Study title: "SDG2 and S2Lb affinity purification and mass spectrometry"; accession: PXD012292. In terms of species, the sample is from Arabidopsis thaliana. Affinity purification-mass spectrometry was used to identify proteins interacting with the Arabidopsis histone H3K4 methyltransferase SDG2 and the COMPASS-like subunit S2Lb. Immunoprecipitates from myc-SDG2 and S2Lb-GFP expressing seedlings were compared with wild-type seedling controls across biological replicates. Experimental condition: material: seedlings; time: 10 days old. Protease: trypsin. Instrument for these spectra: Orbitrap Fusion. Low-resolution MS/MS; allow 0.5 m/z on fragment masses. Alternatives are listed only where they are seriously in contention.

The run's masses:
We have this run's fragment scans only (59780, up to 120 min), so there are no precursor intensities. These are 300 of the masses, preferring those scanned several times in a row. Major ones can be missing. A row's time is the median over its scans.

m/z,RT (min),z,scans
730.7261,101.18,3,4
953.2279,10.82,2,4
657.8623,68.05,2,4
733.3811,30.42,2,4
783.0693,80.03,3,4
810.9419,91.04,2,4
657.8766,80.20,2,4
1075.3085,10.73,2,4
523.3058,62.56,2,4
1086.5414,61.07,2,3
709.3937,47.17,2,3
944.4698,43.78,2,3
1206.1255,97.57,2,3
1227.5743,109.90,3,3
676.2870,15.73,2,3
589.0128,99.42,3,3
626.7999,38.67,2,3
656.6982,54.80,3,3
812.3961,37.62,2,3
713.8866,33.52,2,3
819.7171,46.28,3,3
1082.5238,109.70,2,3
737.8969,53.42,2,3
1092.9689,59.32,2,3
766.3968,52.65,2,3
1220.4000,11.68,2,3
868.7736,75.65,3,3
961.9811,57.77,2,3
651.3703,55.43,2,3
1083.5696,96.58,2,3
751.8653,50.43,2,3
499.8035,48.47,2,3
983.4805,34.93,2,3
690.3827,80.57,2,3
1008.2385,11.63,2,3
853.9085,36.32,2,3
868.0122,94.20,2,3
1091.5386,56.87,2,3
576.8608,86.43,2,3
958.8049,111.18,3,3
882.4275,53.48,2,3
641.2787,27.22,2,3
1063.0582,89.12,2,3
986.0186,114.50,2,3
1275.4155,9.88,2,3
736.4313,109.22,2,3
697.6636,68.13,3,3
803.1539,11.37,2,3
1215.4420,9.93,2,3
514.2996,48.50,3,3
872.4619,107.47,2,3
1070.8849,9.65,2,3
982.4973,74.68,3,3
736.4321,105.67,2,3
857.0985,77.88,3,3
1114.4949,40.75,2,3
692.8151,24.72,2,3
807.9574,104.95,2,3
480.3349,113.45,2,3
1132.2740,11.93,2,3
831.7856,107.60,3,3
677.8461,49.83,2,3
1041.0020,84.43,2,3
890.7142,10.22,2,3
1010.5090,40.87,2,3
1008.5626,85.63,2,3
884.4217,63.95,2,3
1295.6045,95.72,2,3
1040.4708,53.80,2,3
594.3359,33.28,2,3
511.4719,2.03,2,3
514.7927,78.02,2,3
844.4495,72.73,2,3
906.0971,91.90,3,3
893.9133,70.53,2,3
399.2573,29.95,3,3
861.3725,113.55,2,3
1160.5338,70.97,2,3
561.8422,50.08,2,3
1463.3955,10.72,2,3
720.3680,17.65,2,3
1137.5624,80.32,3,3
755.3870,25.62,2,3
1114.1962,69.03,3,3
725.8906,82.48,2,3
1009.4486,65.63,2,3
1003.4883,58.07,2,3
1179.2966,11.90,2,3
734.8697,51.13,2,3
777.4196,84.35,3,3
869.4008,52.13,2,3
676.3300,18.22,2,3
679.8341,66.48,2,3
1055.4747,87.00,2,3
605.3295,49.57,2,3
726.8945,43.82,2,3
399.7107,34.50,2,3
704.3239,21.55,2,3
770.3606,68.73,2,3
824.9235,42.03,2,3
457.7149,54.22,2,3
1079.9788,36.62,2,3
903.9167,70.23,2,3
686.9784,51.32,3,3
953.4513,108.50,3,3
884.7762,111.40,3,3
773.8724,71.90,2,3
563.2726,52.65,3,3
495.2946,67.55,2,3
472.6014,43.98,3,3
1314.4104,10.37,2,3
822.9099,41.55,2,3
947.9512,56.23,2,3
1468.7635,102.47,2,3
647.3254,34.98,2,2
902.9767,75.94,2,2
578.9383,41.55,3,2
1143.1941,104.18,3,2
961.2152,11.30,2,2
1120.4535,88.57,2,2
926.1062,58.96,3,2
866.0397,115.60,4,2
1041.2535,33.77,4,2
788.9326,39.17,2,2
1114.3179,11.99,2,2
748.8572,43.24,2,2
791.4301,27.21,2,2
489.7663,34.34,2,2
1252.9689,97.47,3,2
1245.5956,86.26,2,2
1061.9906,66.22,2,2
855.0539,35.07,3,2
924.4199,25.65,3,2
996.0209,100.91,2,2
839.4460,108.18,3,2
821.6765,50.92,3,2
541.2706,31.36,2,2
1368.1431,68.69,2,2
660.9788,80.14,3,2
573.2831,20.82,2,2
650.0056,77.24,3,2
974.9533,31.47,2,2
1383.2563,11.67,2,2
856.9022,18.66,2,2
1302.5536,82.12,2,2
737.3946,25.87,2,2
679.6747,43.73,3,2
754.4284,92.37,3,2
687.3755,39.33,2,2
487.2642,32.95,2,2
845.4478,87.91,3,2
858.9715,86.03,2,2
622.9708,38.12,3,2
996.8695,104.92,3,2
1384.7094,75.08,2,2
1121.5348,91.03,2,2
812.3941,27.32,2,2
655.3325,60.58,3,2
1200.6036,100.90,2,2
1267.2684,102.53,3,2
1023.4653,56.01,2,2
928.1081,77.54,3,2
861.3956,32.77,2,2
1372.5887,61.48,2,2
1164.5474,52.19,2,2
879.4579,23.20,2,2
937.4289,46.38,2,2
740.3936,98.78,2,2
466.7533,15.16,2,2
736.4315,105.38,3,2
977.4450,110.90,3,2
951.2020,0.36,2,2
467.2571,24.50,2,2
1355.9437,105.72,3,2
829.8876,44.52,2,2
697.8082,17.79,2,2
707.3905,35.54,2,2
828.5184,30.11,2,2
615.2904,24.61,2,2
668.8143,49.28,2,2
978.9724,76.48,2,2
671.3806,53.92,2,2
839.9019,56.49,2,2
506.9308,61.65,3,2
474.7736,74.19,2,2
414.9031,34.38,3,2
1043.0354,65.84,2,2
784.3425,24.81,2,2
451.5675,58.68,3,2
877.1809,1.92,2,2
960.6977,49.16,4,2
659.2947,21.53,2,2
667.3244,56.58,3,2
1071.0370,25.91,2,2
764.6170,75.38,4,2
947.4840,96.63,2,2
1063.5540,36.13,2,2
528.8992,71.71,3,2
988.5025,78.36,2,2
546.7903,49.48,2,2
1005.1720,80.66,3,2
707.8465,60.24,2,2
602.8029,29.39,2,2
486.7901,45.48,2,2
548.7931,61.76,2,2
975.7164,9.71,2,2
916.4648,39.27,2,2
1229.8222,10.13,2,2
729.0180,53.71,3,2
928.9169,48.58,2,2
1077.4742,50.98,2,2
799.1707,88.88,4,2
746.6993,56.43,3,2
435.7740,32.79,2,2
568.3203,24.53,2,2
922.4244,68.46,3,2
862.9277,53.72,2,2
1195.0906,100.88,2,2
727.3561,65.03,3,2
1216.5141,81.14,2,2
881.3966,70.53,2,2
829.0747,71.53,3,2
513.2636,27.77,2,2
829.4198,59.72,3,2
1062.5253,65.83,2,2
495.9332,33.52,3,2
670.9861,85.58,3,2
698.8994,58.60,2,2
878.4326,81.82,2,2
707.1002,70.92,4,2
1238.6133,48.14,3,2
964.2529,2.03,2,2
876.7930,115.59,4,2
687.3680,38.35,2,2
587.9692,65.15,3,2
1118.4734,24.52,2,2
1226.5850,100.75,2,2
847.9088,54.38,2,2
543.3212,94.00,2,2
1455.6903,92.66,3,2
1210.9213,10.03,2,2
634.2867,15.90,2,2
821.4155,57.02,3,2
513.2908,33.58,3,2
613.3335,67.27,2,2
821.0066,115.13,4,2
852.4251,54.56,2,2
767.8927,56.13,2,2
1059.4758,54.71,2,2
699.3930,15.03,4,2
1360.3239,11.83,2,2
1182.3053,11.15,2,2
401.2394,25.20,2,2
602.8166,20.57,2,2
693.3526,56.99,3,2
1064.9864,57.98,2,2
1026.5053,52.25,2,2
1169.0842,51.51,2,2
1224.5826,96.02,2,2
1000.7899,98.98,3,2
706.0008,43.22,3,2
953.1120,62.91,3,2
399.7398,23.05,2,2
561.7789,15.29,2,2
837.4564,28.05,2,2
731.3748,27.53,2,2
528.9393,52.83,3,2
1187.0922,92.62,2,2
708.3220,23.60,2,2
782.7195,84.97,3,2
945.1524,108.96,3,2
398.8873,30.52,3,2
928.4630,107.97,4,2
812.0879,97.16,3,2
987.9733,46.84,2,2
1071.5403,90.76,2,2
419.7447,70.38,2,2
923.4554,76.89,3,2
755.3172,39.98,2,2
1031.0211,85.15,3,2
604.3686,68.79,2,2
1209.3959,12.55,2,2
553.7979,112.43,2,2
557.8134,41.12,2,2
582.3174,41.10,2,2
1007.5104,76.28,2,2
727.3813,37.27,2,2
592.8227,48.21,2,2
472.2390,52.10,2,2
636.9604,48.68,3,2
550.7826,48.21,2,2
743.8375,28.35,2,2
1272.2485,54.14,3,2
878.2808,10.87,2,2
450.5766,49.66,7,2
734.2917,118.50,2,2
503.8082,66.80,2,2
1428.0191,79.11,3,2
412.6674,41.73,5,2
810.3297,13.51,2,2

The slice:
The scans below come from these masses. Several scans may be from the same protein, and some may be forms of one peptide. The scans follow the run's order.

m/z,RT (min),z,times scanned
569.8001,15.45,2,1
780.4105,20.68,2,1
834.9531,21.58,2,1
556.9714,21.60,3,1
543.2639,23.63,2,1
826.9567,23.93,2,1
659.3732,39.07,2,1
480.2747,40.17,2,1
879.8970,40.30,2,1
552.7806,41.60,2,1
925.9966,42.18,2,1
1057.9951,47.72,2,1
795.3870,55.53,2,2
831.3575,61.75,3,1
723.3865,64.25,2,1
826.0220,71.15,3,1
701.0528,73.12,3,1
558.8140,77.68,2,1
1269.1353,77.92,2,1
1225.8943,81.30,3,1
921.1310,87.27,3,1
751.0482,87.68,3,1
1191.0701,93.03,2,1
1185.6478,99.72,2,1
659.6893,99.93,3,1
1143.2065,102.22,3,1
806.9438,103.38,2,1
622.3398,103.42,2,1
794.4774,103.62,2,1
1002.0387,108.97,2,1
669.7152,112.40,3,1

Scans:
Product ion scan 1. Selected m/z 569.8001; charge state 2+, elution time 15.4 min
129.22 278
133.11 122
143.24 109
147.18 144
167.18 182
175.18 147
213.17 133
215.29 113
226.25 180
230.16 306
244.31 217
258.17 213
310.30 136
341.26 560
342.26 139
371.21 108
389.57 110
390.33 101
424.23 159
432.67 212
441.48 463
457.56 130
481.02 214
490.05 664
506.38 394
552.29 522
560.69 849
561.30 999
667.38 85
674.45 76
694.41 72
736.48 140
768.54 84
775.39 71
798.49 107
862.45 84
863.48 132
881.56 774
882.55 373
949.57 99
Peak assignments:
| m/z | ion |
|---|---|
| 147.18 | y1 |
| 244.31 | y2 |
| 341.26 | y3 |
| 667.38 | y6 |
| 768.54 | y7 |
| 881.56 | y8 |
| 441.48 | y8 2+ |
| 490.05 | y9 2+ |
| 258.17 | b2 |
| 371.21 | b3 |
| 798.49 | b7 |
| 129.22 | y1-H2O |
| 226.25 | y2-H2O |
| 481.02 | y9-H2O 2+ |
| 133.11 | a1 |
| 230.16 | a2 |
| 560.69 | p-H2O 2+ |
| 882.55 | y8 isotope |
Sequence: C[Carbamidomethyl]PP[Oxidation]TTPKPPK
ID confidence: 0.85
Protein: At2g45180 (At2g45180, Q42044)

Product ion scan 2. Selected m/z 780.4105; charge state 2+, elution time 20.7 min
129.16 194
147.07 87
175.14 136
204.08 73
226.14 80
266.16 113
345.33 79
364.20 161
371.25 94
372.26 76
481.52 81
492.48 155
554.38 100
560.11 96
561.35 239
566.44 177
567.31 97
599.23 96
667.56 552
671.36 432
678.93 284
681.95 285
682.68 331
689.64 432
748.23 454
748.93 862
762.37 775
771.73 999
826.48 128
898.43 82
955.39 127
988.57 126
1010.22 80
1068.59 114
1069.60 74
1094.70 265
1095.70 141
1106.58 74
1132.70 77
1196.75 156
Peak assignments:
| m/z | ion |
|---|---|
| 175.14 | y1 |
| 371.25 | y3 |
| 826.48 | y7 |
| 955.39 | y8 |
| 1068.59 | y9 |
| 1196.75 | y10 |
| 599.23 | y10 2+ |
| 667.56 | y11 2+ |
| 364.20 | b3 |
| 492.48 | b4 |
| 771.73 | p-H2O 2+ |
| 1069.60 | y9 isotope |
Sequence: LLHQLEGHNM[Oxidation]PVR
ID confidence: 0.99
Protein: WD repeat-containing protein VIP3 (VIP3, Q9SZQ5)

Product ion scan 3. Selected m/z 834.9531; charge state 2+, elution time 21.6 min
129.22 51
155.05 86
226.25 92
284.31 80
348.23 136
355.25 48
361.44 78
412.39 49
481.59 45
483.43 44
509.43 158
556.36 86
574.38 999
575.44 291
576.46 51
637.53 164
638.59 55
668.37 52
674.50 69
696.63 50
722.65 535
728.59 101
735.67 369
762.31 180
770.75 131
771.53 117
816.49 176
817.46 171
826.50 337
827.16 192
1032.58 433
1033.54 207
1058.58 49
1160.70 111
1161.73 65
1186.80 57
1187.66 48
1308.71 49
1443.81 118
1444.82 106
Peak assignments: no ion series assigned
Sequence: no peptide assigned

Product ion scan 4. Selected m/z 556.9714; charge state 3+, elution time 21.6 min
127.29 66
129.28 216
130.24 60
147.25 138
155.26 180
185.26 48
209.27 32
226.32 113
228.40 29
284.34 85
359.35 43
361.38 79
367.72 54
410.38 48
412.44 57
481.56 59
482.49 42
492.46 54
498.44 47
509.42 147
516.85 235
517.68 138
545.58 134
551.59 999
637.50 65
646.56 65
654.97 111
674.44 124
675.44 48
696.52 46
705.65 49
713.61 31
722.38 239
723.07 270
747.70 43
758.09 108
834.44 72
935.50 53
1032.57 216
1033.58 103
Peak assignments:
| m/z | ion |
|---|---|
| 147.25 | y1 |
| 361.38 | y3 |
| 674.44 | y6 |
| 834.44 | y7 |
| 935.50 | y8 |
| 1032.57 | y9 |
| 516.85 | y9 2+ |
| 410.38 | b4 |
| 509.42 | b5 |
| 637.50 | b6 |
| 367.72 | b7 2+ |
| 498.44 | b9 2+ |
| 654.97 | b12 2+ |
| 129.28 | y1-H2O |
| 492.46 | b5-NH3 |
| 696.52 | b13-H2O 2+ |
| 675.44 | y6 isotope |
| 1033.58 | y9 isotope |
Sequence: [Acetyl]-KAPAVKPTC[Carbamidomethyl]PTDTLK
ID confidence: 0.60
Protein: At2g45180 (At2g45180, Q42044), if the peptide is right

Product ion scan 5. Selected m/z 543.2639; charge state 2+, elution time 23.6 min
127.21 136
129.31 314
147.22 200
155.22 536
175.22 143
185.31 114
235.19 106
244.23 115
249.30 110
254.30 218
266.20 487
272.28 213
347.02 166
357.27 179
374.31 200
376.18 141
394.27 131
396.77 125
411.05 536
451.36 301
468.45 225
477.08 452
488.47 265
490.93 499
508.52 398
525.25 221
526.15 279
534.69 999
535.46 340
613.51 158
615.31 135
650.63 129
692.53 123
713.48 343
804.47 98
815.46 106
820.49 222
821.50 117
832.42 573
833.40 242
Peak assignments:
| m/z | ion |
|---|---|
| 266.20 | y2 |
| 394.27 | y3 |
| 832.42 | y7 |
| 155.22 | b1 |
| 254.30 | b2 |
| 488.47 | b4 |
| 692.53 | b6 |
| 347.02 | b6 2+ |
| 820.49 | b7 |
| 411.05 | b7 2+ |
| 490.93 | b8 2+ |
| 376.18 | y3-H2O |
| 127.21 | a1 |
| 534.69 | p-H2O 2+ |
| 821.50 | b7 isotope |
| 833.40 | y7 isotope |
Sequence: [Delta:H(2)C(2)]-KVPHGFQC[Carbamidomethyl]S
ID confidence: 0.85
Protein: At2g45180 (At2g45180, Q42044)

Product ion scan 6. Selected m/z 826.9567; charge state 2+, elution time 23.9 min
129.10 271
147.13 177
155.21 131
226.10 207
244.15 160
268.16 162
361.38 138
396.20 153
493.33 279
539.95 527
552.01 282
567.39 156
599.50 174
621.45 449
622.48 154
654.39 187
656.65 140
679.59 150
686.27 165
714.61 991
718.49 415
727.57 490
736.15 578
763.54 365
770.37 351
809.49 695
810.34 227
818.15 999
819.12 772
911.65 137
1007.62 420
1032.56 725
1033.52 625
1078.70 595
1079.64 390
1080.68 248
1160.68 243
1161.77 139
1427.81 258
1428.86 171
Peak assignments:
| m/z | ion |
|---|---|
| 147.13 | y1 |
| 361.38 | y3 |
| 1032.56 | y9 |
| 1427.81 | y13 |
| 714.61 | y13 2+ |
| 155.21 | b1 |
| 226.10 | b2 |
| 493.33 | b5 |
| 621.45 | b6 |
| 718.49 | b7 |
| 129.10 | y1-H2O |
| 1160.68 | y10 or b11-NH3 |
| 818.15 | p-H2O 2+ |
| 622.48 | b6 isotope |
| 1428.86 | y13 isotope |
Sequence: [Delta:H(2)C(2)]-KAPAVKPTC[Carbamidomethyl]PTDTLK
ID confidence: 0.45
Protein: At2g45180 (At2g45180, Q42044), if the peptide is right

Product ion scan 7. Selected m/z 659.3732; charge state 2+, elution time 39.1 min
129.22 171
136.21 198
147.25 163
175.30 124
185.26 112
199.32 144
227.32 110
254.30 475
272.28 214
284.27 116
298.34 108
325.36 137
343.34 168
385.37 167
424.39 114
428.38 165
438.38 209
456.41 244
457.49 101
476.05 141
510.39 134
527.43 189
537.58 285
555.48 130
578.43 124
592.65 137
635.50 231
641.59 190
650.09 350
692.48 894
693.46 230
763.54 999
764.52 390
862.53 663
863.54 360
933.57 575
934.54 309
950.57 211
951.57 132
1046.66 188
Peak assignments:
| m/z | ion |
|---|---|
| 147.25 | y1 |
| 578.43 | y6 |
| 635.50 | y7 |
| 692.48 | y8 |
| 763.54 | y9 |
| 862.53 | y10 |
| 933.57 | y11 |
| 1046.66 | y12 |
| 272.28 | b3 |
| 385.37 | b4 |
| 456.41 | b5 |
| 555.48 | b6 |
| 129.22 | y1-H2O |
| 254.30 | b3-H2O |
| 438.38 | b5-H2O |
| 537.58 | b6-H2O |
| 428.38 | a5 |
| 527.43 | a6 |
| 650.09 | p-H2O 2+ |
| 457.49 | b5 isotope |
| 693.46 | y8 isotope |
| 764.52 | y9 isotope |
| 863.54 | y10 isotope |
| 934.54 | y11 isotope |
Sequence: GTILAVAGGSSASVK
ID confidence: 0.99
Protein: WD repeat-containing protein VIP3 (VIP3, Q9SZQ5)

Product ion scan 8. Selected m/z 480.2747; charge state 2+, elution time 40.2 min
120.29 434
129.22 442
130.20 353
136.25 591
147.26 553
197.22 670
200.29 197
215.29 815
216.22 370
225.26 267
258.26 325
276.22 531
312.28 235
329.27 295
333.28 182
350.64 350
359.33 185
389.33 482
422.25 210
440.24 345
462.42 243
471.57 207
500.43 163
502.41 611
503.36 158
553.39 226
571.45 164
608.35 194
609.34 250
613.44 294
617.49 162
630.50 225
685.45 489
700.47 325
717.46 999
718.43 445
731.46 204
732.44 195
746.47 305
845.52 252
Peak assignments:
| m/z | ion |
|---|---|
| 147.26 | y1 |
| 276.22 | y2 |
| 389.33 | y3 |
| 502.41 | y4 |
| 630.50 | y5 |
| 717.46 | y6 |
| 359.33 | y6 2+ |
| 571.45 | b5 |
| 129.22 | y1-H2O |
| 613.44 | y5-NH3 |
| 225.26 | b2-H2O |
| 312.28 | b3-H2O |
| 440.24 | b4-H2O |
| 553.39 | b5-H2O |
| 215.29 | a2 |
| 471.57 | p-H2O 2+ |
| 503.36 | y4 isotope |
| 718.43 | y6 isotope |
Sequence: ELSQLLEK
ID confidence: 0.99
Protein: Probable sucrose-phosphatase 3b (SPP3B, Q93XN8)

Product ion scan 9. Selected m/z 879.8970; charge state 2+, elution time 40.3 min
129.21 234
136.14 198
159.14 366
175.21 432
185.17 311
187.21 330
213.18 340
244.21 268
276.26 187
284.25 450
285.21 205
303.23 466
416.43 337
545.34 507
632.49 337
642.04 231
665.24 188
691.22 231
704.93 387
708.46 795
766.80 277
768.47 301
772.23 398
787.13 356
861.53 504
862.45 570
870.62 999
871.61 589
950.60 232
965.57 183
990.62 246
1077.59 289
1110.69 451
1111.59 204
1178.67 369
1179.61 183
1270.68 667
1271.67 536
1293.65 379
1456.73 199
Peak assignments:
| m/z | ion |
|---|---|
| 175.21 | y1 |
| 303.23 | y2 |
| 416.43 | y3 |
| 545.34 | y4 |
| 708.46 | y5 |
| 950.60 | y7 |
| 1110.69 | y8 |
| 1270.68 | y9 |
| 787.13 | y12 2+ |
| 187.21 | b2 |
| 1456.73 | b12 |
| 159.14 | a2 |
| 136.14 | Y immonium |
| 1111.59 | y8 isotope |
| 1271.67 | y9 isotope |
Sequence: SVSSQC[Carbamidomethyl]C[Carbamidomethyl]EIYEIQR
ID confidence: 0.99
Protein: Uncharacterized protein (AN1_LOCUS12521, A0A654F7D2)

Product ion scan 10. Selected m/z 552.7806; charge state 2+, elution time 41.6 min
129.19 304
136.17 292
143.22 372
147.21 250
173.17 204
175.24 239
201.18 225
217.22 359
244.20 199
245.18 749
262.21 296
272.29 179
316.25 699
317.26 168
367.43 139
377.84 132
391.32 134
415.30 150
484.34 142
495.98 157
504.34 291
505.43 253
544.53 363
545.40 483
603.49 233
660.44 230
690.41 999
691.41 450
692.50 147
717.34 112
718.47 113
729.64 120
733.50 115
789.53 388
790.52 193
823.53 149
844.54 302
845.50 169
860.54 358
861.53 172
Peak assignments:
| m/z | ion |
|---|---|
| 175.24 | y1 |
| 262.21 | y2 |
| 391.32 | y3 |
| 504.34 | y4 |
| 603.49 | y5 |
| 690.41 | y6 |
| 789.53 | y7 |
| 860.54 | y8 |
| 245.18 | b2 |
| 316.25 | b3 |
| 415.30 | b4 |
| 244.20 | y2-H2O |
| 484.34 | b5-H2O |
| 217.22 | a2 |
| 691.41 | y6 isotope |
| 790.52 | y7 isotope |
| 861.53 | y8 isotope |
Sequence: DEAVSVLESR
ID confidence: 0.99
Protein: Similarity to heat shock protein (Q9FND5)

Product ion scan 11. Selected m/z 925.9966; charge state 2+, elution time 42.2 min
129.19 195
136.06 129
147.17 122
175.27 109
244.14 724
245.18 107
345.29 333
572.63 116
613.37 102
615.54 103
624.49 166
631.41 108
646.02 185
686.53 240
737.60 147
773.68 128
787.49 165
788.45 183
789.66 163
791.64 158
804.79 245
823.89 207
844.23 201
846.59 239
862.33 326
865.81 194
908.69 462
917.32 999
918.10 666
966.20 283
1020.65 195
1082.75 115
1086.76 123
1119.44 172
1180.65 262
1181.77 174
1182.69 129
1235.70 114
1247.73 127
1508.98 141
Peak assignments:
| m/z | ion |
|---|---|
| 147.17 | y1 |
| 345.29 | y3 |
| 791.64 | y7 |
| 1020.65 | y9 |
| 1119.44 | y10 |
| 1508.98 | y14 |
| 862.33 | y16 2+ |
| 631.41 | b6 |
| 129.19 | y1-H2O |
| 613.37 | b6-H2O |
| 244.14 | y2 or b2 |
| 804.79 | y15 2+ or b15 2+ |
| 917.32 | p-H2O 2+ |
Sequence: KDVSSNTVQTFTVVTPK
ID confidence: 0.99
Protein: Trifunctional UDP-glucose 4,6-dehydratase/UDP-4-keto-6-deoxy-D-glucose 3,5-epimerase/UDP-4-keto-L-rhamnose-reductase RHM2 (RHM2, Q9LPG6)

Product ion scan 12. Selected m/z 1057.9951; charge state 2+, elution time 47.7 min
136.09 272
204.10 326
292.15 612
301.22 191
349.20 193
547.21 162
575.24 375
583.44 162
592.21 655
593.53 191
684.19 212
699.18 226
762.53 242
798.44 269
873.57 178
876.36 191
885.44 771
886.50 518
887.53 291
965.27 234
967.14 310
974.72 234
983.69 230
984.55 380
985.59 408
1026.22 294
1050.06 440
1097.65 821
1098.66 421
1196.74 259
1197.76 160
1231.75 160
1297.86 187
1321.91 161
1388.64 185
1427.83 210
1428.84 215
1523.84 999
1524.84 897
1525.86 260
Peak assignments:
| m/z | ion |
|---|---|
| 583.44 | y5 |
| 684.19 | y6 |
| 798.44 | y7 |
| 885.44 | y8 |
| 984.55 | y9 |
| 1097.65 | y10 |
| 1196.74 | y11 |
| 1297.86 | y12 |
| 1523.84 | y14 |
| 762.53 | y14 2+ |
| 292.15 | b2 |
| 349.20 | b3 |
| 592.21 | b5 |
| 575.24 | b5-NH3 |
| 886.50 | y8 isotope |
| 1098.66 | y10 isotope |
| 1197.76 | y11 isotope |
| 1524.84 | y14 isotope |
Sequence: YQGNEPETVLVSNTGSYEK
ID confidence: 0.99
Protein: Similarity to heat shock protein (Q9FND5)

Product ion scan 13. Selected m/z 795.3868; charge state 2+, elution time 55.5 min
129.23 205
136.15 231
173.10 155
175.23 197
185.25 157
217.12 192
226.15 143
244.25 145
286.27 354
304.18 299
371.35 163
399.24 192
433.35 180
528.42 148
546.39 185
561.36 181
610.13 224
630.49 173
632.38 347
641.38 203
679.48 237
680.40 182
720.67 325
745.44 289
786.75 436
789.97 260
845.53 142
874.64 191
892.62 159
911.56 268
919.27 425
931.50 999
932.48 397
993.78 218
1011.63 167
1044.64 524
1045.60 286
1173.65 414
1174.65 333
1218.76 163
Peak assignments:
| m/z | ion |
|---|---|
| 175.23 | y1 |
| 433.35 | y3 |
| 561.36 | y4 |
| 632.38 | y5 |
| 745.44 | y6 |
| 874.64 | y7 |
| 931.50 | y8 |
| 1044.64 | y9 |
| 1173.65 | y10 |
| 217.12 | b2 |
| 546.39 | b5 |
| 845.53 | b8 |
| 399.24 | b4-H2O |
| 528.42 | b5-H2O |
| 641.38 | b6-H2O |
| 1011.63 | b10-H2O |
| 286.27 | b3-H2O or y2-H2O |
| 304.18 | b3 or y2 |
| 786.75 | p-H2O 2+ |
| 932.48 | y8 isotope |
| 1045.60 | y9 isotope |
| 1174.65 | y10 isotope |
Sequence: TDSIELGEIAQEER
ID confidence: 0.99
Protein: Similarity to heat shock protein (Q9FND5)

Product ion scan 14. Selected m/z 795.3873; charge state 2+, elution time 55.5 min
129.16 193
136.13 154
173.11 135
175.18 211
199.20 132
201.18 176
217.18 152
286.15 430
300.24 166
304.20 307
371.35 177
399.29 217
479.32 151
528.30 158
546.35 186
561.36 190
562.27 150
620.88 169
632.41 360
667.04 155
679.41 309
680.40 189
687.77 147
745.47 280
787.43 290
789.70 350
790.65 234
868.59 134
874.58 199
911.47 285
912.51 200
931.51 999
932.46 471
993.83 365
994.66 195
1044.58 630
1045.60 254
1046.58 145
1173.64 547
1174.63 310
The same precursor as scan 13 and at about the same time. Shared peaks include that scan's y1, y4, y5, y6, y7, y8, y9 and y10.
Peak assignments:
| m/z | ion |
|---|---|
| 175.18 | y1 |
| 561.36 | y4 |
| 632.41 | y5 |
| 745.47 | y6 |
| 874.58 | y7 |
| 931.51 | y8 |
| 1044.58 | y9 |
| 1173.64 | y10 |
| 687.77 | y12 2+ |
| 217.18 | b2 |
| 546.35 | b5 |
| 199.20 | b2-H2O |
| 286.15 | b3-H2O |
| 399.29 | b4-H2O |
| 528.30 | b5-H2O |
| 304.20 | y2 or b3 |
| 932.46 | y8 isotope |
| 1045.60 | y9 isotope |
| 1174.63 | y10 isotope |
Sequence: TDSIELGEIAQEER
ID confidence: 0.99
Protein: Similarity to heat shock protein (Q9FND5)

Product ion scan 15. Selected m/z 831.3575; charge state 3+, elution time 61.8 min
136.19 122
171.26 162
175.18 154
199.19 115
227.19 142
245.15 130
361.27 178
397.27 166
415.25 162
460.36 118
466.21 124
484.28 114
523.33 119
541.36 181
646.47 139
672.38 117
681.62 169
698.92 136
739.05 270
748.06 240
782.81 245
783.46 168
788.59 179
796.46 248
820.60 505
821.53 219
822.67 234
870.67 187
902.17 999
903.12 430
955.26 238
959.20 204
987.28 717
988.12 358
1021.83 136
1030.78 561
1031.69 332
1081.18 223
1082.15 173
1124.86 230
Peak assignments:
| m/z | ion |
|---|---|
| 175.18 | y1 |
| 361.27 | y3 |
| 460.36 | y4 |
| 739.05 | y12 2+ |
| 820.60 | y13 2+ |
| 902.17 | y14 2+ |
| 987.28 | y16 2+ |
| 1030.78 | y17 2+ |
| 1081.18 | y18 2+ |
| 1124.86 | y19 2+ |
| 788.59 | y20 3+ |
| 245.15 | b2 |
| 227.19 | b2-H2O |
| 415.25 | b4-H2O |
| 646.47 | y5 or b11 2+ |
| 672.38 | b7-H2O or y11-H2O 2+ |
| 681.62 | y11 2+ or y17-H2O 3+ |
| 136.19 | Y immonium |
Sequence: EDSTSGLYYDC[Carbamidomethyl]SAHM[Oxidation]LWVGER
ID confidence: 0.99
Protein: Phospho-2-dehydro-3-deoxyheptonate aldolase 2, chloroplastic (DHS2, Q00218)

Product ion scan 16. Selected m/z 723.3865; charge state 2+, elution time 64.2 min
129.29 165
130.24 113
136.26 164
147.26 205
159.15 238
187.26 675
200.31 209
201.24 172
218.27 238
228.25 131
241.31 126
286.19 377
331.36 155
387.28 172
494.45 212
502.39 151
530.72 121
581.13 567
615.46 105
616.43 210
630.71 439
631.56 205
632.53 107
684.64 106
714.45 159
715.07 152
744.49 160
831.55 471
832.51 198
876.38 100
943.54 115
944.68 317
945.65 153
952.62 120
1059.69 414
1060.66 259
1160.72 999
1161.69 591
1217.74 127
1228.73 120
Peak assignments:
| m/z | ion |
|---|---|
| 147.26 | y1 |
| 218.27 | y2 |
| 331.36 | y3 |
| 494.45 | y4 |
| 744.49 | y6 |
| 831.55 | y7 |
| 944.68 | y8 |
| 1059.69 | y9 |
| 530.72 | y9 2+ |
| 1160.72 | y10 |
| 581.13 | y10 2+ |
| 630.71 | y11 2+ |
| 187.26 | b2 |
| 286.19 | b3 |
| 387.28 | b4 |
| 502.39 | b5 |
| 615.46 | b6 |
| 952.62 | b9 |
| 1228.73 | b11 |
| 129.29 | y1-H2O |
| 200.31 | y2-H2O |
| 159.15 | a2 |
| 714.45 | p-H2O 2+ |
| 136.26 | Y immonium |
| 832.51 | y7 isotope |
| 945.65 | y8 isotope |
| 1060.66 | y9 isotope |
| 1161.69 | y10 isotope |
Sequence: DAVTDLSLHYLAK
ID confidence: 0.99
Protein: T-complex protein 1 subunit delta (CCT4, Q9LV21)

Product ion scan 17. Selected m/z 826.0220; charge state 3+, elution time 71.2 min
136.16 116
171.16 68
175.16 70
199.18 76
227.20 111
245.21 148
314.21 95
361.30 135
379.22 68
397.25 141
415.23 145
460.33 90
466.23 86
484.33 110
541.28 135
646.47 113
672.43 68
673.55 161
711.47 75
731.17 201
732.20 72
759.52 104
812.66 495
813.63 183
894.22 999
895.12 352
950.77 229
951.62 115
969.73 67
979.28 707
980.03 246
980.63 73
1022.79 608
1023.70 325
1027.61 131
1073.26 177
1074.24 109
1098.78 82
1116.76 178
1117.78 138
Against scan 15, the neutral mass is about 16.01 Da lighter. Recurring here: scan 15's b2, y1, y3 and y4. Shifted by that mass, divided by the ion's charge: that scan's y12 2+ to 731.17, y13 2+ to 812.66, y14 2+ to 894.22, y16 2+ to 979.28, y17 2+ to 1022.79.
Peak assignments:
| m/z | ion |
|---|---|
| 175.16 | y1 |
| 361.30 | y3 |
| 460.33 | y4 |
| 646.47 | y5 |
| 759.52 | y6 |
| 1027.61 | y8 |
| 1098.78 | y9 |
| 673.55 | y11 2+ |
| 731.17 | y12 2+ |
| 812.66 | y13 2+ |
| 894.22 | y14 2+ |
| 950.77 | y15 2+ |
| 979.28 | y16 2+ |
| 1022.79 | y17 2+ |
| 1073.26 | y18 2+ |
| 1116.76 | y19 2+ |
| 245.21 | b2 |
| 227.20 | b2-H2O |
| 314.21 | b3-H2O |
| 415.23 | b4-H2O |
| 672.43 | b7-H2O |
| 136.16 | Y immonium |
Sequence: EDSTSGLYYDC[Carbamidomethyl]SAHMLWVGER
ID confidence: 0.99
Protein: Phospho-2-dehydro-3-deoxyheptonate aldolase 2, chloroplastic (DHS2, Q00218)

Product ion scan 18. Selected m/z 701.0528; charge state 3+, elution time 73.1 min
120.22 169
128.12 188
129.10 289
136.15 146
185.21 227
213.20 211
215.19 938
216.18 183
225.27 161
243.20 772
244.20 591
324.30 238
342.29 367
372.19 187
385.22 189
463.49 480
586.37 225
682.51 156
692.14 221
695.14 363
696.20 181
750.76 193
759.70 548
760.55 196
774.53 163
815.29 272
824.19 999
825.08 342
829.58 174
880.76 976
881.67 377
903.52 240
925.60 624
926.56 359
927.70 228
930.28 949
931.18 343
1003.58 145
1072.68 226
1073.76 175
Peak assignments:
| m/z | ion |
|---|---|
| 244.20 | y2 |
| 372.19 | y3 |
| 586.37 | y5 |
| 925.60 | y8 |
| 463.49 | y8 2+ |
| 1072.68 | y9 |
| 759.70 | y13 2+ |
| 824.19 | y14 2+ |
| 880.76 | y15 2+ |
| 930.28 | y16 2+ |
| 243.20 | b2 |
| 342.29 | b3 |
| 129.10 | y1-H2O |
| 682.51 | y6-NH3 |
| 225.27 | b2-H2O |
| 324.30 | b3-H2O |
| 215.19 | a2 |
| 120.22 | F immonium |
| 926.56 | y8 isotope |
| 1073.76 | y9 isotope |
Sequence: EIVLEETSKFPELTLQPK
ID confidence: 0.99
Protein: Probable sucrose-phosphatase 3b (SPP3B, Q93XN8)

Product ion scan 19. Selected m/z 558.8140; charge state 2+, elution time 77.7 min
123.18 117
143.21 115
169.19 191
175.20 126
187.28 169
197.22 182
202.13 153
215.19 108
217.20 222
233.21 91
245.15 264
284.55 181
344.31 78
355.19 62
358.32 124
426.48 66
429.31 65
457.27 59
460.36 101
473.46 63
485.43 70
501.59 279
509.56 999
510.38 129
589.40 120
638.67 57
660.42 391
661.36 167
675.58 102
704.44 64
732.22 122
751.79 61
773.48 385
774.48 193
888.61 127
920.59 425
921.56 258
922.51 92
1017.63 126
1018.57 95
Peak assignments:
| m/z | ion |
|---|---|
| 175.20 | y1 |
| 460.36 | y3 |
| 589.40 | y4 |
| 660.42 | y5 |
| 773.48 | y6 |
| 920.59 | y7 |
| 1017.63 | y8 |
| 509.56 | y8 2+ |
| 197.22 | b2 |
| 344.31 | b3 |
| 457.27 | b4 |
| 169.19 | a2 |
| 429.31 | a4 |
| 661.36 | y5 isotope |
| 774.48 | y6 isotope |
| 921.56 | y7 isotope |
| 1018.57 | y8 isotope |
Sequence: VPFLAEWVR
ID confidence: 0.99
Protein: hypothetical protein (At4g39150, A0A384LIF6)

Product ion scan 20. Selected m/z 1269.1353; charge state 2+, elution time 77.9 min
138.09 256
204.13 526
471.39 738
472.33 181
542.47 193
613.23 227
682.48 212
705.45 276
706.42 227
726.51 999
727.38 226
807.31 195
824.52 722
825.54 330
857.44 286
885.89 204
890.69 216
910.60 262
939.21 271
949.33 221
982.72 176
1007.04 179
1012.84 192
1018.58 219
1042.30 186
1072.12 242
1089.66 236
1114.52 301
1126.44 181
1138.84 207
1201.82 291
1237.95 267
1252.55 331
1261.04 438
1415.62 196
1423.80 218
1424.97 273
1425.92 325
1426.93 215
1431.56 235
Peak assignments:
| m/z | ion |
|---|---|
| 471.39 | y5 |
| 542.47 | y6 |
| 1423.80 | y14 |
| 1114.52 | b11 |
| 1261.04 | p-NH3 2+ |
| 472.33 | y5 isotope |
Sequence: GAGQIVTWVSDPMHGNTIMAPGGLK
ID confidence: 0.60
Protein: Phospho-2-dehydro-3-deoxyheptonate aldolase 2, chloroplastic (DHS2, Q00218), if the peptide is right

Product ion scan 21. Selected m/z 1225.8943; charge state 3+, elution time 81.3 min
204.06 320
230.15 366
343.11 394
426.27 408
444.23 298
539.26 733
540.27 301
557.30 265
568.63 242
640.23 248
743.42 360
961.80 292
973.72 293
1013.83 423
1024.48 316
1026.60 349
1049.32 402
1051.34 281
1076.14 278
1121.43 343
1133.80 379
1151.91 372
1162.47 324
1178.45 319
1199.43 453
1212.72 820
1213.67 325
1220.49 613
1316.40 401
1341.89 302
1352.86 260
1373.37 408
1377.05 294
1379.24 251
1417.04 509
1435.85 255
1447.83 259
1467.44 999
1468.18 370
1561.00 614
Peak assignments:
| m/z | ion |
|---|---|
| 973.72 | y9 |
| 1212.72 | y12 |
| 1013.83 | y20 2+ |
| 1178.45 | y23 2+ |
| 1373.37 | y26 2+ |
| 1417.04 | y27 2+ |
| 1467.44 | y28 2+ |
| 230.15 | b2 |
| 343.11 | b3 |
| 444.23 | b4 |
| 557.30 | b5 |
| 743.42 | b6 |
| 426.27 | b4-H2O |
| 539.26 | b5-H2O |
| 540.27 | b5-H2O isotope |
| 1213.67 | y12 isotope |
Sequence: DNLTLWTSDM[Oxidation]QDDVADDIKEAAPAAAKPADEQQS
ID confidence: 0.90
Protein: 14-3-3-like protein GF14 chi (GRF1, P42643)

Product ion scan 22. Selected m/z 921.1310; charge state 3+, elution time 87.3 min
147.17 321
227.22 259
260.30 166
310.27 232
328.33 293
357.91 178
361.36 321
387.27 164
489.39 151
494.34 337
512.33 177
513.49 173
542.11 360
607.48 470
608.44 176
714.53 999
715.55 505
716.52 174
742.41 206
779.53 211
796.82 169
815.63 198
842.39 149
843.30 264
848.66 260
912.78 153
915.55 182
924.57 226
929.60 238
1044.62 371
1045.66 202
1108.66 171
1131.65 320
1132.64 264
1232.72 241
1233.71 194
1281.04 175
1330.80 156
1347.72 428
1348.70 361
Peak assignments: no ion series assigned
Sequence: no reliable match

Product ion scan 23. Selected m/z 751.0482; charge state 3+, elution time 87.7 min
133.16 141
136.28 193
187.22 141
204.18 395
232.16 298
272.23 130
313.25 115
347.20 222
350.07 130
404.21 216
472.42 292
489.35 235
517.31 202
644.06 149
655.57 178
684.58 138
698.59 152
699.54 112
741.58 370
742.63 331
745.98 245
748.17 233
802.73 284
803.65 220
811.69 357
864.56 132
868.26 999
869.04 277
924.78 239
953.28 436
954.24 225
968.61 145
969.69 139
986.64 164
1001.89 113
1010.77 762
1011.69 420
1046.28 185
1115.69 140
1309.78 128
Peak assignments:
| m/z | ion |
|---|---|
| 272.23 | y2 |
| 472.42 | y4 |
| 684.58 | y6 |
| 741.58 | y7 |
| 968.61 | y9 |
| 1115.69 | y10 |
| 1309.78 | y12 |
| 655.57 | y12 2+ |
| 811.69 | y15 2+ |
| 868.26 | y16 2+ |
| 924.78 | y17 2+ |
| 953.28 | y18 2+ |
| 1010.77 | y19 2+ |
| 1046.28 | y20 2+ |
| 232.16 | b2 |
| 347.20 | b3 |
| 404.21 | b4 |
| 517.31 | b5 |
| 802.73 | y15-H2O 2+ |
| 133.16 | a1 |
| 204.18 | a2 |
Sequence: C[Carbamidomethyl]ADGIIQAIGHFNLGPDLSPR
ID confidence: 0.99
Protein: Probable sucrose-phosphatase 3b (SPP3B, Q93XN8)

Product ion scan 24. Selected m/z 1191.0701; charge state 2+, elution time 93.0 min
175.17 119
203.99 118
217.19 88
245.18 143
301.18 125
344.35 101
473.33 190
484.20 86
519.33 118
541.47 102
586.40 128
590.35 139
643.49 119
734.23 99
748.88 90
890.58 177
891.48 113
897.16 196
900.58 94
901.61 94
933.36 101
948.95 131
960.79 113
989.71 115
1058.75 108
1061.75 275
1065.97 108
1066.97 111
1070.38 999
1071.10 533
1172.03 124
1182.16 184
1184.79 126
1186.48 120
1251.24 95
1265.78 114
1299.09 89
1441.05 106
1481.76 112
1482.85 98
Peak assignments:
| m/z | ion |
|---|---|
| 519.33 | y5 |
| 590.35 | y6 |
| 890.58 | y8 |
| 989.71 | y9 |
| 1265.78 | y11 |
| 1481.76 | y13 |
| 1070.38 | y19 2+ |
| 586.40 | b5 |
| 900.58 | b8 |
| 1182.16 | p-H2O 2+ |
| 891.48 | y8 isotope |
| 1482.85 | y13 isotope |
Sequence: LEPFVEGQTDEFVNWATAEAK
ID confidence: 0.90
Protein: hypothetical protein (At4g39150, A0A384LIF6)

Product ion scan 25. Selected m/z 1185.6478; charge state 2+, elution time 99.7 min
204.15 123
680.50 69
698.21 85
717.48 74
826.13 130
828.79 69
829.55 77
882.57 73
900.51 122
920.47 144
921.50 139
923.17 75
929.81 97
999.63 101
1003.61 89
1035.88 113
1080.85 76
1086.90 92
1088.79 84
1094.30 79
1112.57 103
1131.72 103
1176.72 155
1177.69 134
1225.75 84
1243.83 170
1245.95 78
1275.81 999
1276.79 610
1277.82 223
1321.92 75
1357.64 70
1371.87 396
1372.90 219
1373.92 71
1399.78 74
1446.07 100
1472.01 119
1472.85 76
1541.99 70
Peak assignments:
| m/z | ion |
|---|---|
| 717.48 | y6 |
| 1371.87 | y12 |
| 1541.99 | y14 |
| 923.17 | y17 2+ |
| 698.21 | b7 |
| 829.55 | b8 |
| 900.51 | b9 |
| 999.63 | b10 |
| 1112.57 | b21 2+ |
| 680.50 | b7-H2O |
| 882.57 | b9-H2O |
| 1176.72 | p-H2O 2+ |
| 1372.90 | y12 isotope |
Sequence: AIDILTAMAVPVELTDRDSLVK
ID confidence: 0.90
Protein: T-complex protein 1 subunit delta (CCT4, Q9LV21)

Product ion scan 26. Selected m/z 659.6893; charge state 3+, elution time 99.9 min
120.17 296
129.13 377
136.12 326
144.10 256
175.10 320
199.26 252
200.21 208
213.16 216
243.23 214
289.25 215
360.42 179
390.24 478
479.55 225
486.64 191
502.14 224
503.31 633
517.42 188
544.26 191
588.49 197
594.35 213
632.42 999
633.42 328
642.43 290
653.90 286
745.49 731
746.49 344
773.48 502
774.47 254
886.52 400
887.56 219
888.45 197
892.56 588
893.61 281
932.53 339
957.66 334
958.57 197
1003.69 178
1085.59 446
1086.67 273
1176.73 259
Peak assignments:
| m/z | ion |
|---|---|
| 175.10 | y1 |
| 289.25 | y2 |
| 390.24 | y3 |
| 503.31 | y4 |
| 632.42 | y5 |
| 745.49 | y6 |
| 892.56 | y7 |
| 642.43 | b6 |
| 773.48 | b7 |
| 886.52 | b8 |
| 957.66 | b9 |
| 479.55 | b9 2+ |
| 1085.59 | b10 |
| 653.90 | p-H2O 3+ |
| 120.17 | F immonium |
| 633.42 | y5 isotope |
| 746.49 | y6 isotope |
| 774.47 | b7 isotope |
| 887.56 | b8 isotope |
| 893.61 | y7 isotope |
| 958.57 | b9 isotope |
| 1086.67 | b10 isotope |
Sequence: KILDGDMLAQFLELTNR
ID confidence: 0.99
Protein: Uncharacterized protein (AN1_LOCUS12521, A0A654F7D2)

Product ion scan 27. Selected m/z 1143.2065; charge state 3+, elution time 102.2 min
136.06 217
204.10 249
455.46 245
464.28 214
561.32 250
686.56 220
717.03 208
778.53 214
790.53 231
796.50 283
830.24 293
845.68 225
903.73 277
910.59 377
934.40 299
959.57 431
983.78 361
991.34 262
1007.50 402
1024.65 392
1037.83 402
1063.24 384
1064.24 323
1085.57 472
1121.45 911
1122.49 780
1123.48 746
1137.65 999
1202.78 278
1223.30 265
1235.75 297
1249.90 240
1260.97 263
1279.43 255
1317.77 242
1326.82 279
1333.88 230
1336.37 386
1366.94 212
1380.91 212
Peak assignments:
| m/z | ion |
|---|---|
| 1024.65 | y10 |
| 561.32 | y11 2+ |
| 1333.88 | y13 |
| 1380.91 | y25 2+ |
| 796.50 | b6 |
| 778.53 | b6-H2O |
| 455.46 | y9 2+ or b7 2+ |
| 910.59 | b15-H2O 2+ or y17 2+ |
| 1121.45 | y21 2+ or y11 |
| 1202.78 | y22 2+ or b20 2+ |
| 1137.65 | p-H2O 3+ |
| 136.06 | Y immonium |
Sequence: LFDEYQIDYIIHGDDPC[Carbamidomethyl]VLPDGTDAYALAK
ID confidence: 0.90
Protein: Ethanolamine-phosphate cytidylyltransferase (PECT1, Q9ZVI9)

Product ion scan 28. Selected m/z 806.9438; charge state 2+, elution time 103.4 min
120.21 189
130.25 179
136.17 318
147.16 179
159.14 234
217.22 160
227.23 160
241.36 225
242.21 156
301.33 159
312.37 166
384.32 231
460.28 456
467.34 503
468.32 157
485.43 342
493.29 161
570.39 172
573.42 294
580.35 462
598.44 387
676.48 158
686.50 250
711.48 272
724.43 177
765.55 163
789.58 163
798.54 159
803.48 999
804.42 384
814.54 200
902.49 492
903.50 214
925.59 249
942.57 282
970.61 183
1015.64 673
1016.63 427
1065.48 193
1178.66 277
Peak assignments:
| m/z | ion |
|---|---|
| 147.16 | y1 |
| 493.29 | y5 |
| 803.48 | y9 |
| 902.49 | y10 |
| 1015.64 | y11 |
| 384.32 | b3 |
| 485.43 | b4 |
| 598.44 | b5 |
| 711.48 | b6 |
| 130.25 | y1-NH3 |
| 217.22 | y2-NH3 |
| 467.34 | b4-H2O |
| 580.35 | b5-H2O |
| 241.36 | a2 |
| 570.39 | a5 |
| 468.32 | b4-H2O isotope |
| 804.42 | y9 isotope |
| 903.50 | y10 isotope |
| 1016.63 | y11 isotope |
Sequence: [Acetyl]-LLDTILVPAAASGDSK
ID confidence: 0.35
Protein: 14-3-3-like protein GF14 chi (GRF1, P42643), if the peptide is right

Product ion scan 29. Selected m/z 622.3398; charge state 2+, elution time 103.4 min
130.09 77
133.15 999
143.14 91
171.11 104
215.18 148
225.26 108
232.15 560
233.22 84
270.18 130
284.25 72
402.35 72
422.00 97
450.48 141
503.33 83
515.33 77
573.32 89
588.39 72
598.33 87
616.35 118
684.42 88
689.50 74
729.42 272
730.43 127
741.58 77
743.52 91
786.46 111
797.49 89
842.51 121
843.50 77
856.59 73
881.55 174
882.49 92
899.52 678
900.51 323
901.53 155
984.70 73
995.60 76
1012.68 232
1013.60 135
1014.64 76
Peak assignments:
| m/z | ion |
|---|---|
| 133.15 | y1 |
| 232.15 | y2 |
| 515.33 | y5 |
| 743.52 | y7 |
| 171.11 | b2 |
| 270.18 | b3 |
| 616.35 | b6 |
| 729.42 | b7 |
| 842.51 | b8 |
| 899.52 | b9 |
| 1012.68 | b10 |
| 215.18 | y2-NH3 |
| 797.49 | y8-NH3 |
| 598.33 | b6-H2O |
| 881.55 | b9-H2O |
| 995.60 | b10-NH3 |
| 143.14 | a2 |
| 588.39 | a6 |
| 984.70 | a10 |
| 730.43 | b7 isotope |
| 843.50 | b8 isotope |
| 882.49 | b9-H2O isotope |
| 900.51 | b9 isotope |
| 1013.60 | b10 isotope |
Sequence: LGVC[Carbamidomethyl]ADLLGLVN
ID confidence: 0.99
Protein: At2g45180 (At2g45180, Q42044)

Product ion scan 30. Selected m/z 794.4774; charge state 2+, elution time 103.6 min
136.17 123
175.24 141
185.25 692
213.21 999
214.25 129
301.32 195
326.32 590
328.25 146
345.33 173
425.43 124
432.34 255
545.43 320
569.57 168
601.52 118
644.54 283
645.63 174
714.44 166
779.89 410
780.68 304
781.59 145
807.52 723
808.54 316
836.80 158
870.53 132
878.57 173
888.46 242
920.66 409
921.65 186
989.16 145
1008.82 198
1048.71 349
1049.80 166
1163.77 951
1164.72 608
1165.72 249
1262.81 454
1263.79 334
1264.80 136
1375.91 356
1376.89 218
Peak assignments:
| m/z | ion |
|---|---|
| 175.24 | y1 |
| 345.33 | y3 |
| 432.34 | y4 |
| 545.43 | y5 |
| 644.54 | y6 |
| 807.52 | y7 |
| 920.66 | y8 |
| 1048.71 | y9 |
| 1163.77 | y10 |
| 1262.81 | y11 |
| 1375.91 | y12 |
| 213.21 | b2 |
| 326.32 | b3 |
| 425.43 | b4 |
| 781.59 | b7 |
| 328.25 | y3-NH3 |
| 185.25 | a2 |
| 136.17 | Y immonium |
| 808.54 | y7 isotope |
| 921.65 | y8 isotope |
| 1049.80 | y9 isotope |
| 1164.72 | y10 isotope |
| 1263.79 | y11 isotope |
| 1376.89 | y12 isotope |
Sequence: LVLVDQLYVLSGLR
ID confidence: 0.99
Protein: Uncharacterized protein (AN1_LOCUS12521, A0A654F7D2)

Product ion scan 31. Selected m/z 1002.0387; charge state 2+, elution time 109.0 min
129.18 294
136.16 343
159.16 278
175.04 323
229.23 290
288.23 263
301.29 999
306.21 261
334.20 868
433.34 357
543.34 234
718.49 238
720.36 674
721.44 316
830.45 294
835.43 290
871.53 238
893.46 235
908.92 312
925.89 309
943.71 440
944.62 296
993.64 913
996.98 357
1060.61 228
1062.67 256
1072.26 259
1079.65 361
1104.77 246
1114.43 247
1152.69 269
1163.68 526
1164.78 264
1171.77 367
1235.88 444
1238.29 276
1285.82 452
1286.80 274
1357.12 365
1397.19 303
Peak assignments:
| m/z | ion |
|---|---|
| 301.29 | y3 |
| 830.45 | y8 |
| 943.71 | y9 |
| 1285.82 | y12 |
| 835.43 | y15 2+ |
| 334.20 | b2 |
| 433.34 | b3 |
| 718.49 | b5 |
| 1060.61 | b8 |
| 129.18 | y1-H2O |
| 1152.69 | y11-H2O |
| 306.21 | a2 |
| 159.16 | W immonium |
| 1286.80 | y12 isotope |
Sequence: FWVWVDQVLVTDTIPGK
ID confidence: 0.90
Protein: Probable sucrose-phosphatase 3b (SPP3B, Q93XN8)

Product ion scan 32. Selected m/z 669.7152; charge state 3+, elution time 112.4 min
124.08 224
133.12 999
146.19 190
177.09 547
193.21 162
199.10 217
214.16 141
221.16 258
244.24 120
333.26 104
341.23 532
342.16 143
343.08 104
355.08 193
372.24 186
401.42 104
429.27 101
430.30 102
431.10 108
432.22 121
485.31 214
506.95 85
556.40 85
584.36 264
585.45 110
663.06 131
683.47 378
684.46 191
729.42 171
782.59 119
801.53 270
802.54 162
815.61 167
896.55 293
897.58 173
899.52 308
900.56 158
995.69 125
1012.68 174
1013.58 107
Relative to scan 29, the neutral mass is about 763.46 Da heavier. Shared peaks include that scan's b7, b9 and b10. Moved by the same mass: that scan's y1 to 896.55 (y9 here), y2 to 995.69 (y10 here).
Peak assignments:
| m/z | ion |
|---|---|
| 244.24 | y2 |
| 341.23 | y3 |
| 485.31 | y5 |
| 584.36 | y6 |
| 683.47 | y7 |
| 782.59 | y8 |
| 896.55 | y9 |
| 995.69 | y10 |
| 430.30 | b4 |
| 729.42 | b7 |
| 899.52 | b9 |
| 1012.68 | b10 |
| 506.95 | b10 2+ |
| 556.40 | b11 2+ |
| 663.06 | b13 2+ |
| 585.45 | y6 isotope |
| 684.46 | y7 isotope |
| 897.58 | y9 isotope |
| 900.56 | b9 isotope |
| 1013.58 | b10 isotope |
Sequence: LGVC[Carbamidomethyl]ADLLGLVNVVVGSPPK
ID confidence: 0.99
Protein: At2g45180 (At2g45180, Q42044)

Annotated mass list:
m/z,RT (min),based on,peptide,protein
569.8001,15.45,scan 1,C[Carbamidomethyl]PP[Oxidation]TTPKPPK,At2g45180 (Q42044)
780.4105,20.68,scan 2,LLHQLEGHNM[Oxidation]PVR,VIP3
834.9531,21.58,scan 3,not assigned,-
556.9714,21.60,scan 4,[Acetyl]-KAPAVKPTC[Carbamidomethyl]PTDTLK (uncertain),"At2g45180 (Q42044), if the peptide is right"
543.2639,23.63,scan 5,[Delta:H(2)C(2)]-KVPHGFQC[Carbamidomethyl]S,At2g45180 (Q42044)
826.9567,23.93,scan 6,[Delta:H(2)C(2)]-KAPAVKPTC[Carbamidomethyl]PTDTLK (only a guess),"At2g45180 (Q42044), if the peptide is right"
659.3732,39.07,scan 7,GTILAVAGGSSASVK,VIP3
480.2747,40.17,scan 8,ELSQLLEK,SPP3B
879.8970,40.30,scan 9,SVSSQC[Carbamidomethyl]C[Carbamidomethyl]EIYEIQR,Uncharacterized protein (A0A654F7D2)
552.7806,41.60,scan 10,DEAVSVLESR,Similarity to heat shock protein (Q9FND5)
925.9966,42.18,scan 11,KDVSSNTVQTFTVVTPK,RHM2
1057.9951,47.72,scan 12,YQGNEPETVLVSNTGSYEK,Similarity to heat shock protein (Q9FND5)
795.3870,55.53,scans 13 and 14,TDSIELGEIAQEER,Similarity to heat shock protein (Q9FND5)
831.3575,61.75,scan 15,EDSTSGLYYDC[Carbamidomethyl]SAHM[Oxidation]LWVGER,DHS2
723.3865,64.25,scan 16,DAVTDLSLHYLAK,CCT4
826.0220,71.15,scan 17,EDSTSGLYYDC[Carbamidomethyl]SAHMLWVGER,DHS2
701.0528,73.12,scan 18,EIVLEETSKFPELTLQPK,SPP3B
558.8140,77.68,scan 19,VPFLAEWVR,hypothetical protein (A0A384LIF6)
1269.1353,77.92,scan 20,GAGQIVTWVSDPMHGNTIMAPGGLK (uncertain),"DHS2, if the peptide is right"
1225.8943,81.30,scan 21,DNLTLWTSDM[Oxidation]QDDVADDIKEAAPAAAKPADEQQS,GRF1
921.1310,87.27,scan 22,not assigned,-
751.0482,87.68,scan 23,C[Carbamidomethyl]ADGIIQAIGHFNLGPDLSPR,SPP3B
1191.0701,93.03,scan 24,LEPFVEGQTDEFVNWATAEAK,hypothetical protein (A0A384LIF6)
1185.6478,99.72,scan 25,AIDILTAMAVPVELTDRDSLVK,CCT4
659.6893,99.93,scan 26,KILDGDMLAQFLELTNR,Uncharacterized protein (A0A654F7D2)
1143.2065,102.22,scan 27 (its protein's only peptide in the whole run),LFDEYQIDYIIHGDDPC[Carbamidomethyl]VLPDGTDAYALAK,PECT1 (rests on one peptide)
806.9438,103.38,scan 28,[Acetyl]-LLDTILVPAAASGDSK (only a guess),"GRF1, if the peptide is right"
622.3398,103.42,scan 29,LGVC[Carbamidomethyl]ADLLGLVN,At2g45180 (Q42044)
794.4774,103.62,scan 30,LVLVDQLYVLSGLR,Uncharacterized protein (A0A654F7D2)
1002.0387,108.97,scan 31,FWVWVDQVLVTDTIPGK,SPP3B
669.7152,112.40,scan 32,LGVC[Carbamidomethyl]ADLLGLVNVVVGSPPK,At2g45180 (Q42044)

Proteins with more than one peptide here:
- Scans 1, 5, 29 and 32: 4 peptides of At2g45180 (At2g45180, Q42044). These scans cover residues 28-37, 59-78 and 126-134 of its 134 residues. Scans 4 and 6 may belong here too.
- Scans 2 and 7: 2 peptides of WD repeat-containing protein VIP3 (VIP3, Q9SZQ5). These scans cover residues 114-128 and 192-204 of its 321 residues.
- Scans 8, 18, 23 and 31: 4 peptides of Probable sucrose-phosphatase 3b (SPP3B, Q93XN8). These scans cover residues 106-123, 146-153, 249-269 and 352-368 of its 423 residues.
- Scans 9, 26 and 30: 3 peptides of Uncharacterized protein (AN1_LOCUS12521, A0A654F7D2). These scans cover residues 649-662, 756-769 and 1318-1334 of its 1379 residues.
- Scans 10, 12, 13 and 14: 3 peptides of Similarity to heat shock protein (Q9FND5). These scans cover residues 766-784, 964-977 and 1560-1569 of its 2910 residues.
- Scans 16 and 25: 2 peptides of T-complex protein 1 subunit delta (CCT4, Q9LV21). These scans cover residues 140-161 and 305-317 of its 536 residues.
- Scans 19 and 24: 2 peptides of hypothetical protein (At4g39150, A0A384LIF6). These scans cover residues 150-170 and 206-214 of its 345 residues.